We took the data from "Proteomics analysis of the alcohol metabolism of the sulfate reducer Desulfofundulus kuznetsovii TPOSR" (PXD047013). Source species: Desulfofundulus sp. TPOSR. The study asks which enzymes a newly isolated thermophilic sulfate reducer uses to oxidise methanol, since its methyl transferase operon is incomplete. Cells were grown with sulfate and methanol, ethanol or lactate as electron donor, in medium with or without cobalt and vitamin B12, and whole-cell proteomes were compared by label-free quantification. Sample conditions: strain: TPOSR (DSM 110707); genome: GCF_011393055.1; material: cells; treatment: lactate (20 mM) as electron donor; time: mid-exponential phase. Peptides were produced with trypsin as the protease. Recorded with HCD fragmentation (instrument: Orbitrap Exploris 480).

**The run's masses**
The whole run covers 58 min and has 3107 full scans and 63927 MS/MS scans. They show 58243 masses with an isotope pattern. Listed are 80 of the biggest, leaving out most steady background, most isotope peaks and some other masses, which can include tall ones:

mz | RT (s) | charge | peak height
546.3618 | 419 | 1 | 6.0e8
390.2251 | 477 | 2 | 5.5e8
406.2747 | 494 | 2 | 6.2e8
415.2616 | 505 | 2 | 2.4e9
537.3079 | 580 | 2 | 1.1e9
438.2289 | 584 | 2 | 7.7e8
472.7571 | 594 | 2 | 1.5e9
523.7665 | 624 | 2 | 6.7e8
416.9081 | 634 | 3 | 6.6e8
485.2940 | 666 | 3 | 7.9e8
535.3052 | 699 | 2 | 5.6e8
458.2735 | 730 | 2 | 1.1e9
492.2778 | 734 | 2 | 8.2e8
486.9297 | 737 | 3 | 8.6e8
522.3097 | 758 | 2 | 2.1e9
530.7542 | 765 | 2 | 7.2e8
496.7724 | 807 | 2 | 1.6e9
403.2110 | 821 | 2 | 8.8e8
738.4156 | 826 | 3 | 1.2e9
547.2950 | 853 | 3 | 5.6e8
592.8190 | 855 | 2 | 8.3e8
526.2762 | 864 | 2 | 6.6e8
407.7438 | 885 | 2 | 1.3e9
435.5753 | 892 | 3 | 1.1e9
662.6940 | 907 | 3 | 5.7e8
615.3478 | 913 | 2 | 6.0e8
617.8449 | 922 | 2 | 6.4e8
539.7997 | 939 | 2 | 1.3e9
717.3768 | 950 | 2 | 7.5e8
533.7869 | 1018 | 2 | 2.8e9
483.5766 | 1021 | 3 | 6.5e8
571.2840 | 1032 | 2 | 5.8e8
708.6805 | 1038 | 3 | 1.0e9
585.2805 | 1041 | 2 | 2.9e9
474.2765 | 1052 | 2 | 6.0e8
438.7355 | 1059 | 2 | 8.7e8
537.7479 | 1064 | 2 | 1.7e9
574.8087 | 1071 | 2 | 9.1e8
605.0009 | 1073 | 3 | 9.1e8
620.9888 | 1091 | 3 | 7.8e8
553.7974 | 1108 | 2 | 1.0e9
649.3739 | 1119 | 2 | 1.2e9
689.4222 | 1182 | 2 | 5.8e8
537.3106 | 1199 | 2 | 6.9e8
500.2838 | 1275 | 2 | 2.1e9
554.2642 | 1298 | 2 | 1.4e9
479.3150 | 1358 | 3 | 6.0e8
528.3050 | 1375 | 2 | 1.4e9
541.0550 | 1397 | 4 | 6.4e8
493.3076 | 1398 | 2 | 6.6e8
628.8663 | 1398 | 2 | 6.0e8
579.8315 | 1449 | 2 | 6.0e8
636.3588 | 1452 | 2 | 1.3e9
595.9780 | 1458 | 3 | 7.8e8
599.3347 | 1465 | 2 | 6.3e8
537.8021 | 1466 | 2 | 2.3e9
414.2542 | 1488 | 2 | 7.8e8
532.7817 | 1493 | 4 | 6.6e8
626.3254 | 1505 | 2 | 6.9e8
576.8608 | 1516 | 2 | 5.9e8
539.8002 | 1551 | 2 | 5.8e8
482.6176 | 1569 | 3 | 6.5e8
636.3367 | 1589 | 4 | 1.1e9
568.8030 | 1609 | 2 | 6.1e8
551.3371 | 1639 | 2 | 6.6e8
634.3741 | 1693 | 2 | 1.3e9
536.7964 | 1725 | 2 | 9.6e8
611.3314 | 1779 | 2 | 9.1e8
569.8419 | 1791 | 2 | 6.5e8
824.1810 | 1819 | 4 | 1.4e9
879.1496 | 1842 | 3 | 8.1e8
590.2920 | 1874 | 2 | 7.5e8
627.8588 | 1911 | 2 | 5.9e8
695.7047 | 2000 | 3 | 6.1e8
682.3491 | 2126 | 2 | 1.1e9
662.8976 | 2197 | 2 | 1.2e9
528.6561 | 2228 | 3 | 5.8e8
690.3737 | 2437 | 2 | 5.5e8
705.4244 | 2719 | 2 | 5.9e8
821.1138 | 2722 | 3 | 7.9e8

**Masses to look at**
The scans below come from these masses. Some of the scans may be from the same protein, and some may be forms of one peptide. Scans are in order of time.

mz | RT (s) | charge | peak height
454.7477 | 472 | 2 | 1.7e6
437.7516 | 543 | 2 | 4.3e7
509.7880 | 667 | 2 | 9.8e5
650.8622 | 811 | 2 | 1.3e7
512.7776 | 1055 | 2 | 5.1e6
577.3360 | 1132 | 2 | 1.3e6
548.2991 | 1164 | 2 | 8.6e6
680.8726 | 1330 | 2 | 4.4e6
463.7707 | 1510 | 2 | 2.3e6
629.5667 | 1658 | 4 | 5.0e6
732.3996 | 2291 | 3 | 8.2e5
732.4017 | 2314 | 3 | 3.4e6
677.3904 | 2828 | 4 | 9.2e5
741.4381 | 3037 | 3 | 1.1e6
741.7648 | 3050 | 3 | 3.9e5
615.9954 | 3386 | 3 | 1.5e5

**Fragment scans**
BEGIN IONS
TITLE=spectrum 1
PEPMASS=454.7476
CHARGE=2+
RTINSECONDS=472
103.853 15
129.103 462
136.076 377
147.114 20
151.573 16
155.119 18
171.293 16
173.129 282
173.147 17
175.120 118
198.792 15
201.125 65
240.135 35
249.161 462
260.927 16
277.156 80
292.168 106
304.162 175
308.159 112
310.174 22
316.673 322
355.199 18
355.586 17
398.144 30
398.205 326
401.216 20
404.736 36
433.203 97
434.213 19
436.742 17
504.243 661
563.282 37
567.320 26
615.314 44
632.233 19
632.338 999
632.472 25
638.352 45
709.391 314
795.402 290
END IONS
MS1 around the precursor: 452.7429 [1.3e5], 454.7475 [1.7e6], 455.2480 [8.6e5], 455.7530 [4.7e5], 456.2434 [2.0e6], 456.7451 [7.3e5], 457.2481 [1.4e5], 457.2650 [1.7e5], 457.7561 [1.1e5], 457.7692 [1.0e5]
Peptide call: LYKAEER
Match confidence: confident, 99%
Other candidates: -
Annotated peaks: 175.120 -> y1, 304.162 -> y2, 433.203 -> y3, 504.243 -> y4, 632.338 -> y5, 316.673 -> y5++, 795.402 -> y6, 398.205 -> y6++, 277.156 -> b2, 615.314 -> y5-NH3, 308.159 -> y5-NH3++, 249.161 -> a2, 292.168 -> internal-YK, 136.076 -> immonium Y

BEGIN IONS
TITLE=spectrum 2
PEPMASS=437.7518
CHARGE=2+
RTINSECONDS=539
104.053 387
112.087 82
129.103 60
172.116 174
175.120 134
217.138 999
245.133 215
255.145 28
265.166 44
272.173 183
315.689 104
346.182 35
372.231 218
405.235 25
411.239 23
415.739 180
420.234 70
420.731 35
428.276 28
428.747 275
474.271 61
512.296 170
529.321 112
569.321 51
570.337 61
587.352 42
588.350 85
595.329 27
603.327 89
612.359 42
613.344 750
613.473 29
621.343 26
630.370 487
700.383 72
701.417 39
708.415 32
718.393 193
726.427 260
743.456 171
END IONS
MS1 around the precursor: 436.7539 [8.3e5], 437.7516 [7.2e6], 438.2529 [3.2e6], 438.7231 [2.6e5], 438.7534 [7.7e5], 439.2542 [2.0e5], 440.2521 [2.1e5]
Peptide call: MLTTRPR
Match confidence: confident, 99%
Other candidates: -
Annotated peaks: 175.120 -> y1, 272.173 -> y2, 428.276 -> y3, 529.321 -> y4, 265.166 -> y4++, 630.370 -> y5, 315.689 -> y5++, 743.456 -> y6, 372.231 -> y6++, 245.133 -> b2, 346.182 -> b3, 603.327 -> b5, 700.383 -> b6, 255.145 -> y2-NH3, 512.296 -> y4-NH3, 612.359 -> y5-H2O, 613.344 -> y5-NH3, 726.427 -> y6-NH3, 217.138 -> a2, 428.747 -> precursor-H2O++, 104.053 -> immonium M, 112.087 -> immonium R-NH3

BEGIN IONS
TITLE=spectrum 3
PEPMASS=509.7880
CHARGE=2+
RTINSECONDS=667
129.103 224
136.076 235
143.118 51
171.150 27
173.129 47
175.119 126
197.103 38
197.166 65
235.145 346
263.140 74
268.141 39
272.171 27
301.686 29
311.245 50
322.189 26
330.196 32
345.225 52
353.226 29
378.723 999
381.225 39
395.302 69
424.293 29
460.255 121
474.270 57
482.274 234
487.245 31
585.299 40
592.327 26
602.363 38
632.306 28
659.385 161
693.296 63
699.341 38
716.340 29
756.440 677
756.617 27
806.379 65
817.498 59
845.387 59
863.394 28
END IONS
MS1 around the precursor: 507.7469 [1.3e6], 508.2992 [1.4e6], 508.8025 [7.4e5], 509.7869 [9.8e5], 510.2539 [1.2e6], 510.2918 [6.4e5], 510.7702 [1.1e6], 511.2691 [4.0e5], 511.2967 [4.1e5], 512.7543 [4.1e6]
Peptide call: VYPGKEGIR
Match confidence: confident, 99%
Other candidates: -
Annotated peaks: 175.119 -> y1, 345.225 -> y3, 474.270 -> y4, 602.363 -> y5, 301.686 -> y5++, 659.385 -> y6, 330.196 -> y6++, 756.440 -> y7, 378.723 -> y7++, 460.255 -> y8++, 263.140 -> b2, 235.145 -> a2, 136.076 -> immonium Y

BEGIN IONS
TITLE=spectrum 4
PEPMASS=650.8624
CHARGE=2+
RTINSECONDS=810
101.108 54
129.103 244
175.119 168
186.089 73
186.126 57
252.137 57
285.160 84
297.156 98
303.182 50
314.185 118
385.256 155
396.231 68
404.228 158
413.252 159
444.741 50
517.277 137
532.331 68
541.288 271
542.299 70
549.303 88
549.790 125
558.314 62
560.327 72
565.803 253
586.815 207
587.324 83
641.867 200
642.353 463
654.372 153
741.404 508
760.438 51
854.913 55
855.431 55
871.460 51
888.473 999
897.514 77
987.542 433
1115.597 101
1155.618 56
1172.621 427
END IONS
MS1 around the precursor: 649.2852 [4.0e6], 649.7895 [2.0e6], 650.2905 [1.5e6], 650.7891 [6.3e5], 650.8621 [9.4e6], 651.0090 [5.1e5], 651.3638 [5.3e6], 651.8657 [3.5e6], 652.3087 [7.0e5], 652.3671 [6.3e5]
Peptide call: KGQVFSLHTQR
Match confidence: confident, 99%
Other candidates: -
Annotated peaks: 175.119 -> y1, 303.182 -> y2, 404.228 -> y3, 541.288 -> y4, 654.372 -> y5, 741.404 -> y6, 888.473 -> y7, 444.741 -> y7++, 987.542 -> y8, 1115.597 -> y9, 1172.621 -> y10, 586.815 -> y10++, 186.126 -> b2, 314.185 -> b3, 413.252 -> b4, 560.327 -> b5, 760.438 -> b7, 549.303 -> y9-H2O++, 549.790 -> y9-NH3++, 297.156 -> b3-NH3, 396.231 -> b4-NH3, 101.108 -> a1, 385.256 -> a4, 532.331 -> a5, 642.353 -> precursor-NH3++, 186.089 -> internal-GQ

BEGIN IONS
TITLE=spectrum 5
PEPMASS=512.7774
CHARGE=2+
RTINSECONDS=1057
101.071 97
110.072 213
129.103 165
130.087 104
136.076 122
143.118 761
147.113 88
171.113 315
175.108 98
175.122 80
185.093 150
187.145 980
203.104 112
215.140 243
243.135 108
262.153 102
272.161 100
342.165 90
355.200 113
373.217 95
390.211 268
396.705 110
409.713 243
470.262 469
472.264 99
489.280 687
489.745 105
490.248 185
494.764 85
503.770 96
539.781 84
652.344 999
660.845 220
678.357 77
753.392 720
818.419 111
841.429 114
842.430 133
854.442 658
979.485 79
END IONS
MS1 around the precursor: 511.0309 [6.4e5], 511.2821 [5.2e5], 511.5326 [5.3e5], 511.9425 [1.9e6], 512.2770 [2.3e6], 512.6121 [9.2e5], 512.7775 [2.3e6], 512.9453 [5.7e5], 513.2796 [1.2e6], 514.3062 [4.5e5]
Peptide call: GITTYVQSR
Match confidence: confident, 99%
Other candidates: -
Annotated peaks: 175.122 -> y1, 262.153 -> y2, 390.211 -> y3, 489.280 -> y4, 652.344 -> y5, 753.392 -> y6, 854.442 -> y7, 171.113 -> b2, 272.161 -> b3, 355.200 -> b4-H2O, 143.118 -> a2, 503.770 -> precursor-H2O++, 175.108 -> internal-TT-CO, 185.093 -> internal-TT-H2O, 187.145 -> internal-IT-CO, 203.104 -> internal-TT, 215.140 -> internal-IT, 101.071 -> immonium Q, 136.076 -> immonium Y

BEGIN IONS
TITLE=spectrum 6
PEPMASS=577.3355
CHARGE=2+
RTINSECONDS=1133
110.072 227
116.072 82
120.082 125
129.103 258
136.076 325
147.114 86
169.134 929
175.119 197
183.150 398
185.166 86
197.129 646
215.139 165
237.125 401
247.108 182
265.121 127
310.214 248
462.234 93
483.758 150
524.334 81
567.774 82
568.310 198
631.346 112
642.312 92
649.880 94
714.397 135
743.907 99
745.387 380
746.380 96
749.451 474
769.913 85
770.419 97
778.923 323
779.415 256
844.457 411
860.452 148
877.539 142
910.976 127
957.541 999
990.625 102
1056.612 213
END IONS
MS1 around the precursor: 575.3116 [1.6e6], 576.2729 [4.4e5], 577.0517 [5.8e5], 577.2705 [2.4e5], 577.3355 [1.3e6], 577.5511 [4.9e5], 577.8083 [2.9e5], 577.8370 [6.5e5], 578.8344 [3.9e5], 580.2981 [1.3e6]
Peptide call: PVLVNNLQEK
Match confidence: confident, 99%
Other candidates: -
Annotated peaks: 147.114 -> y1, 631.346 -> y5, 745.387 -> y6, 844.457 -> y7, 957.541 -> y8, 1056.612 -> y9, 197.129 -> b2, 310.214 -> b3, 129.103 -> y1-H2O, 169.134 -> a2

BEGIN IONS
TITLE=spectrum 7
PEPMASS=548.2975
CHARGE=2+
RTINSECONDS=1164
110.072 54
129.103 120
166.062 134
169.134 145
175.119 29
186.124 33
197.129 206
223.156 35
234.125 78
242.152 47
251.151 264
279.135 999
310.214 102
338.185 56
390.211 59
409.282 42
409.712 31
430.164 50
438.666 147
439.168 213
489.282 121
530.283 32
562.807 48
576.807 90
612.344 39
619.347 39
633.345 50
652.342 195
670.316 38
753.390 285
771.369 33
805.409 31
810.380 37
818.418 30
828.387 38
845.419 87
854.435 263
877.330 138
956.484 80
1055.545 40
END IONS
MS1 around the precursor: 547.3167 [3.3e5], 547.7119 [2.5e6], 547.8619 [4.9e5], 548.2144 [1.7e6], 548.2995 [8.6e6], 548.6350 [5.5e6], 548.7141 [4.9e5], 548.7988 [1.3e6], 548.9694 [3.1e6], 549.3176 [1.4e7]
Against scan 5, the neutral mass is about 71.04 Da heavier. Shared peaks include scan 5's y1, y3, y4, y5, y6 and y7. Shifted by that mass: scan 5's b2 to 242.152 (b3 here).
Peptide call: AGITTYVQSR
Match confidence: confident, 99%
Other candidates: -
Annotated peaks: 175.119 -> y1, 390.211 -> y3, 489.282 -> y4, 652.342 -> y5, 753.390 -> y6, 854.435 -> y7, 242.152 -> b3

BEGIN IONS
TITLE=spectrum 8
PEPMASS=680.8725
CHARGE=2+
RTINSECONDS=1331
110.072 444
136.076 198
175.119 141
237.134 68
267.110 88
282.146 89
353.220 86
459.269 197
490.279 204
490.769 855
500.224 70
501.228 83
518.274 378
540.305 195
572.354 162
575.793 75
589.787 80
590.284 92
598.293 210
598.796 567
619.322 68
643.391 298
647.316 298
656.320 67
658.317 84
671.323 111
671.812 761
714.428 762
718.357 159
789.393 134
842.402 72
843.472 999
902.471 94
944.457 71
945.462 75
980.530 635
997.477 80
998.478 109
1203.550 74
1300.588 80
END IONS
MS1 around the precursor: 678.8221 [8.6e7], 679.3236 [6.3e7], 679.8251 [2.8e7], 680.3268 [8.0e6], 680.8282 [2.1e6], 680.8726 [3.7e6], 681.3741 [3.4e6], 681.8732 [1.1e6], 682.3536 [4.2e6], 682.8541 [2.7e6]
Peptide call: (pyro)-QAVVHEAALGQVR
Match confidence: confident, 99%
Other candidates: -
Annotated peaks: 175.119 -> y1, 459.269 -> y4, 572.354 -> y5, 643.391 -> y6, 714.428 -> y7, 843.472 -> y8, 980.530 -> y9, 490.769 -> y9++, 540.305 -> y10++, 282.146 -> b3, 518.274 -> b5, 647.316 -> b6, 718.357 -> b7, 789.393 -> b8, 902.471 -> b9, 490.279 -> a5, 619.322 -> a6, 237.134 -> internal-VH, 267.110 -> internal-HE, 110.072 -> immonium H

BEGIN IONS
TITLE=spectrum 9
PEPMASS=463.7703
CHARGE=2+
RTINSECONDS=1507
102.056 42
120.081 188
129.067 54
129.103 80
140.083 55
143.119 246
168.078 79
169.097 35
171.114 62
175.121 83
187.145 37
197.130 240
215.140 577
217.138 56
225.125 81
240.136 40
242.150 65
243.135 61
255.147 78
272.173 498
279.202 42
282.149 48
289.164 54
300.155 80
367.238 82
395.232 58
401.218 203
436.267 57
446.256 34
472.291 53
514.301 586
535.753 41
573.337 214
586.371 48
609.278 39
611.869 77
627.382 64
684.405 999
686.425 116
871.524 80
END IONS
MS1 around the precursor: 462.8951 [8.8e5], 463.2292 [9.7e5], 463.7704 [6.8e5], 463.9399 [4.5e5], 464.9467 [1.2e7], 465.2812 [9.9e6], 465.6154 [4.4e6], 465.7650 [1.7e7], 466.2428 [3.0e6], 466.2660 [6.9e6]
Peptide call: EIGLLEPR
Match confidence: confident, 99%
Other candidates: -
Annotated peaks: 175.121 -> y1, 272.173 -> y2, 401.218 -> y3, 514.301 -> y4, 627.382 -> y5, 684.405 -> y6, 243.135 -> b2, 300.155 -> b3, 255.147 -> y2-NH3, 225.125 -> b2-H2O, 282.149 -> b3-H2O, 395.232 -> b4-H2O, 102.056 -> a1, 215.140 -> a2, 143.119 -> internal-IG-CO, 171.114 -> internal-IG

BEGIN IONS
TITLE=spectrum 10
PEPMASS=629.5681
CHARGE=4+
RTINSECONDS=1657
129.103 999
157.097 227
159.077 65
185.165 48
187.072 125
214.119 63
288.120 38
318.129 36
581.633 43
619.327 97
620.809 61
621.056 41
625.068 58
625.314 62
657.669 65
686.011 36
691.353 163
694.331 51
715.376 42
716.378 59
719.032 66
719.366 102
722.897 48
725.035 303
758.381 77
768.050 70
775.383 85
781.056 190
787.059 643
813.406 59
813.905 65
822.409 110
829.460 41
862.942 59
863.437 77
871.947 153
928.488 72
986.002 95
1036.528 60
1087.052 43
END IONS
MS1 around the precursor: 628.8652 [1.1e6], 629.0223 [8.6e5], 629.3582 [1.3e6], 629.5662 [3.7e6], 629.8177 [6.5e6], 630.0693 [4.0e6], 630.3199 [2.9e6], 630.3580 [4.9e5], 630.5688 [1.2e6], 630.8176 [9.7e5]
Peptide call: GVGETTDIVQKEMYTFRDRGGR
Match confidence: confident, 99%
Other candidates: -
Annotated peaks: 694.331 -> y11++, 758.381 -> y12++, 822.409 -> y13++, 871.947 -> y14++, 581.633 -> y14+++, 928.488 -> y15++, 619.327 -> y15+++, 986.002 -> y16++, 657.669 -> y16+++, 1036.528 -> y17++, 691.353 -> y17+++, 1087.052 -> y18++, 725.035 -> y18+++, 768.050 -> y19+++, 787.059 -> y20+++, 157.097 -> b2, 214.119 -> b3, 781.056 -> b21+++, 813.406 -> y13-H2O++, 813.905 -> y13-NH3++, 862.942 -> y14-H2O++, 863.437 -> y14-NH3++, 620.809 -> b12-NH3++, 129.103 -> a2, 625.068 -> precursor-H2O++++, 625.314 -> precursor-NH3++++, 159.077 -> internal-GE-CO, 187.072 -> internal-GE, 288.120 -> internal-GET, 318.129 -> internal-TTD

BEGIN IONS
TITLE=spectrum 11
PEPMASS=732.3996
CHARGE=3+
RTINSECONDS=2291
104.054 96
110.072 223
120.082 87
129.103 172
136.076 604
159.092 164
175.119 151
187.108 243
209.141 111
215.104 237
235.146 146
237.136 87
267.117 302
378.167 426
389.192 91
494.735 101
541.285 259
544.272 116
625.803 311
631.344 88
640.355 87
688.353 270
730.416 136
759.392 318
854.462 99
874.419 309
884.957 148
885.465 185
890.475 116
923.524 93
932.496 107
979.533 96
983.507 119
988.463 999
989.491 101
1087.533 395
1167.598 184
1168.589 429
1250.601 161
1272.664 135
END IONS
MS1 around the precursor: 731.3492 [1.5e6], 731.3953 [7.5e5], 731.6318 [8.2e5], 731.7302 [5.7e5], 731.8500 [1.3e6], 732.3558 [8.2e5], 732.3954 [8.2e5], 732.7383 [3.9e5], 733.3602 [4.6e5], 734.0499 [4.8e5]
Peptide call: VAVTPDINIPATAAMVQEQVK
Match confidence: tentative, 60%
Other candidates: -
Annotated peaks: 631.344 -> y5, 730.416 -> y6, 932.496 -> y8, 1272.664 -> y12, 923.524 -> b9, 129.103 -> y1-H2O, 1087.533 -> y10-NH3, 544.272 -> y10-NH3++, 104.054 -> immonium M

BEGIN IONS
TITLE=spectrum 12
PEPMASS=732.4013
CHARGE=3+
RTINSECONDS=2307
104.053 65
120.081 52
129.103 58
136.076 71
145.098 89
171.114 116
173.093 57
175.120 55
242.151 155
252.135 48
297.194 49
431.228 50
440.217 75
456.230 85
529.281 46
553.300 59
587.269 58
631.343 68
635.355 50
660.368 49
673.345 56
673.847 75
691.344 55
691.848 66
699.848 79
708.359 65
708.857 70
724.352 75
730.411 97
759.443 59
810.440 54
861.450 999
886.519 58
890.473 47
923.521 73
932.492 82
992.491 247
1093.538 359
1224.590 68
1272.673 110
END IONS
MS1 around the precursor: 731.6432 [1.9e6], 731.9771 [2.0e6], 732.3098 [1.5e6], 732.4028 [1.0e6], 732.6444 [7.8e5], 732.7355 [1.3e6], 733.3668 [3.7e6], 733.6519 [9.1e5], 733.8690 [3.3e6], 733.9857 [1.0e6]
Peptide call: VAVTPDINIPATAAMVQEQVK
Match confidence: fairly confident, 90%
Other candidates: -
Annotated peaks: 631.343 -> y5, 730.411 -> y6, 861.450 -> y7, 431.228 -> y7++, 932.492 -> y8, 1272.673 -> y12, 171.114 -> b2, 810.440 -> b8, 923.521 -> b9, 129.103 -> y1-H2O, 145.098 -> internal-AT-CO, 173.093 -> internal-AT, 440.217 -> internal-PDIN, 553.300 -> internal-PDINI, 104.053 -> immonium M
Likely interfering peptide: LGAMTMPEFLEAR [z=2] - 175.120 -> y1, 242.151 -> b3, 635.355 -> y5, 992.491 -> y8, 1093.538 -> y9

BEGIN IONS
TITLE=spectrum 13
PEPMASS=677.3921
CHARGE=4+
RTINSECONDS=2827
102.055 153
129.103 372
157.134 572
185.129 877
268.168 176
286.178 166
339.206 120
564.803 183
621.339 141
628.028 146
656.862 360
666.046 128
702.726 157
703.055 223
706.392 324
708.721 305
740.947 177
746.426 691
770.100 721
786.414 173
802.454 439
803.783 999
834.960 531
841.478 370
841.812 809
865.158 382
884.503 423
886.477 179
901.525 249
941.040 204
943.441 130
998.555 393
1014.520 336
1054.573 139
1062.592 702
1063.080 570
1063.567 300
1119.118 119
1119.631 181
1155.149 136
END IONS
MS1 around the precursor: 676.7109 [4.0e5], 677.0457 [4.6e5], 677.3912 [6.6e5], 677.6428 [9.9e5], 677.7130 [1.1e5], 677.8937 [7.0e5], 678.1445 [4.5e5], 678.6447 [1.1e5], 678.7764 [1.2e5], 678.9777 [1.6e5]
Peptide call: IALTAIQDLVEKVALAQNGVREAGAR
Match confidence: confident, 99%
Other candidates: -
Annotated peaks: 564.803 -> y11++, 621.339 -> y12++, 656.862 -> y13++, 706.392 -> y14++, 834.960 -> y16++, 884.503 -> y17++, 941.040 -> y18++, 998.555 -> y19++, 666.046 -> y19+++, 1062.592 -> y20++, 708.721 -> y20+++, 1119.118 -> y21++, 746.426 -> y21+++, 770.100 -> y22+++, 803.783 -> y23+++, 841.478 -> y24+++, 865.158 -> y25+++, 185.129 -> b2, 157.134 -> a2, 268.168 -> internal-ALT-H2O, 286.178 -> internal-ALT, 102.055 -> immonium E, 841.812 -> y24+++ isotope

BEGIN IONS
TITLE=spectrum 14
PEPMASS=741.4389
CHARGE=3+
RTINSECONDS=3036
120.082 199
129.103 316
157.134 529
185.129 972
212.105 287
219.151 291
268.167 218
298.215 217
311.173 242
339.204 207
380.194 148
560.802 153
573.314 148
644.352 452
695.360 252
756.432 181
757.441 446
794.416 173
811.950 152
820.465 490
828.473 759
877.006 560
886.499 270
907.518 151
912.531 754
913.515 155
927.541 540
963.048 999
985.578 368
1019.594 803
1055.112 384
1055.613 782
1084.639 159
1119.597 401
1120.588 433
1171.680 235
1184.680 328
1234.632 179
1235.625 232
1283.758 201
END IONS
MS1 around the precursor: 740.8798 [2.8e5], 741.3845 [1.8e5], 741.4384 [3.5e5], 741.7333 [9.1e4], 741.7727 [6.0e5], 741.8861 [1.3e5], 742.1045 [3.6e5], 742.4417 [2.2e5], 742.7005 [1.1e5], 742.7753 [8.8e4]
Against scan 13, the neutral mass is about 484.24 Da lighter. Shared peaks include scan 13's b2. Shifted by that mass, divided by the ion's charge: scan 13's y19++ to 756.432 (y14++ here), y20++ to 820.465 (y15++ here), y21++ to 877.006 (y16++ here).
Peptide call: IALTAIQDLVEKVALAQNGVR
Match confidence: confident, 99%
Other candidates: -
Annotated peaks: 573.314 -> y5, 644.352 -> y6, 757.441 -> y7, 828.473 -> y8, 927.541 -> y9, 1184.680 -> y11, 1283.758 -> y12, 756.432 -> y14++, 820.465 -> y15++, 877.006 -> y16++, 912.531 -> y17++, 963.048 -> y18++, 1019.594 -> y19++, 1055.112 -> y20++, 185.129 -> b2, 298.215 -> b3, 811.950 -> y15-NH3++, 157.134 -> a2, 1055.613 -> y20++ isotope

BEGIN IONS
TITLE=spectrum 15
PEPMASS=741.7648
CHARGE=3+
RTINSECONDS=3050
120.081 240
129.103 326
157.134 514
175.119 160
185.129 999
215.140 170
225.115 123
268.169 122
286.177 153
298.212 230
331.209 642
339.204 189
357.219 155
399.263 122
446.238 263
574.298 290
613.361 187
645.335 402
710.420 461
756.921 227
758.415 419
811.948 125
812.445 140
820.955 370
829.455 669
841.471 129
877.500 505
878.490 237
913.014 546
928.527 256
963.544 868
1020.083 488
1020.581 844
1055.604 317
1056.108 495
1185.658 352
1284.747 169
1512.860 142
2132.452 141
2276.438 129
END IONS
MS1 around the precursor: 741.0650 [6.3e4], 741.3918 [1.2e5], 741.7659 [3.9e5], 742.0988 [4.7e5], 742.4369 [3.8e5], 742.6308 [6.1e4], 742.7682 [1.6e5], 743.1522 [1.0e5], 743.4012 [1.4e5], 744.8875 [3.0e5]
Against scan 14, this peptide measures about 0.98 Da heavier. The peaks in common include scan 14's b2 and b3. Shifted by that mass: that scan's y5 to 574.298, y6 to 645.335, y7 to 758.415, y8 to 829.455, y9 to 928.527.
Peptide call: IALTAIQDLVEKVALAQN(deam)GVR
Match confidence: confident, 99%
Other candidates: -
Annotated peaks: 175.119 -> y1, 331.209 -> y3, 446.238 -> y4, 574.298 -> y5, 645.335 -> y6, 758.415 -> y7, 829.455 -> y8, 928.527 -> y9, 1185.658 -> y11, 1284.747 -> y12, 1512.860 -> y14, 756.921 -> y14++, 820.955 -> y15++, 877.500 -> y16++, 913.014 -> y17++, 963.544 -> y18++, 1020.083 -> y19++, 1055.604 -> y20++, 185.129 -> b2, 298.212 -> b3, 399.263 -> b4, 811.948 -> y15-H2O++, 812.445 -> y15-NH3++, 157.134 -> a2, 215.140 -> internal-LT, 286.177 -> internal-ALT, 1020.581 -> y19++ isotope, 1056.108 -> y20++ isotope

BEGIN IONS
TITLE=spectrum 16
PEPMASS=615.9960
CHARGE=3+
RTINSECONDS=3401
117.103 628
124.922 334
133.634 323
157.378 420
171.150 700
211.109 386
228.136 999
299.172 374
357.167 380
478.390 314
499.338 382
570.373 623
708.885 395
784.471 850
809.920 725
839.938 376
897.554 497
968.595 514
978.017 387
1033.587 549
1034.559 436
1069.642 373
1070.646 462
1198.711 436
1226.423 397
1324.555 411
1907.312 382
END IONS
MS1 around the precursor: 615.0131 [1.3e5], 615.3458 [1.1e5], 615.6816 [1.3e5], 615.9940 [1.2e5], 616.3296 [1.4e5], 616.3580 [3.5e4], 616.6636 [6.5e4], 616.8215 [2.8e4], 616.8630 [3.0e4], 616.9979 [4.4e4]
Peptide call: unidentified

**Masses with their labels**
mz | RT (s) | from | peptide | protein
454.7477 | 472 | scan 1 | LYKAEER | Aspartate ammonia-lyase (A0A1M6ENG9)
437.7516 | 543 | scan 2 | MLTTRPR | hisS
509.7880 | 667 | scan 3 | VYPGKEGIR | Uncharacterized conserved protein YloU, alkaline shock protein (Asp23) family (A0A1M6GLQ6)
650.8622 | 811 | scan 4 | KGQVFSLHTQR | sepF
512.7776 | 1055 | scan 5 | GITTYVQSR | yidC
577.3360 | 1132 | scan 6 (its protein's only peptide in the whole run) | PVLVNNLQEK | ybeY (rests on one peptide)
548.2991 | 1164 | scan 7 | AGITTYVQSR | yidC
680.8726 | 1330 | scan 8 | (pyro)-QAVVHEAALGQVR | Uncharacterized conserved protein YloU, alkaline shock protein (Asp23) family (A0A1M6GLQ6)
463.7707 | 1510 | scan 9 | EIGLLEPR | Aspartate ammonia-lyase (A0A1M6ENG9)
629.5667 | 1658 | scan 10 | GVGETTDIVQKEMYTFRDRGGR | hisS
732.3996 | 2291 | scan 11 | VAVTPDINIPATAAMVQEQVK (uncertain) | Uncharacterized conserved protein YloU, alkaline shock protein (Asp23) family (A0A1M6GLQ6), if the peptide is right
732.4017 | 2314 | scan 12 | VAVTPDINIPATAAMVQEQVK | Uncharacterized conserved protein YloU, alkaline shock protein (Asp23) family (A0A1M6GLQ6)
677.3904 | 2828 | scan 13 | IALTAIQDLVEKVALAQNGVREAGAR | Uncharacterized conserved protein YloU, alkaline shock protein (Asp23) family (A0A1M6GLQ6)
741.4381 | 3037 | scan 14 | IALTAIQDLVEKVALAQNGVR | Uncharacterized conserved protein YloU, alkaline shock protein (Asp23) family (A0A1M6GLQ6)
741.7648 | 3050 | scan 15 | IALTAIQDLVEKVALAQN(deam)GVR | Uncharacterized conserved protein YloU, alkaline shock protein (Asp23) family (A0A1M6GLQ6)
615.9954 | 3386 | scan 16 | unknown | -

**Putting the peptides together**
- Scans 1 and 9: 2 peptides of Aspartate ammonia-lyase (SAMN02745219_01262, A0A1M6ENG9, Desulfofundulus thermosubterraneus). These scans cover residues 71-78 and 224-230 of its 490 residues.
- Scans 2 and 10: 2 peptides of Histidine--tRNA ligase (hisS, A0A1M6IEE6, Desulfofundulus thermosubterraneus). These scans cover residues 1-7 and 53-74 of its 424 residues.
- Scans 3, 8, 12, 13, 14 and 15: 5 peptides of Uncharacterized conserved protein YloU, alkaline shock protein (Asp23) family (SAMN02745219_01778, A0A1M6GLQ6, Desulfofundulus thermosubterraneus). These scans cover residues 75-122 and 127-147 of its 176 residues. Scan 11 may belong here too.
- Scans 5 and 7: 2 peptides of Membrane protein insertase YidC (yidC, A0A6N7IUL2, Desulfofundulus thermobenzoicus). These scans cover residues 140-149 of its 220 residues.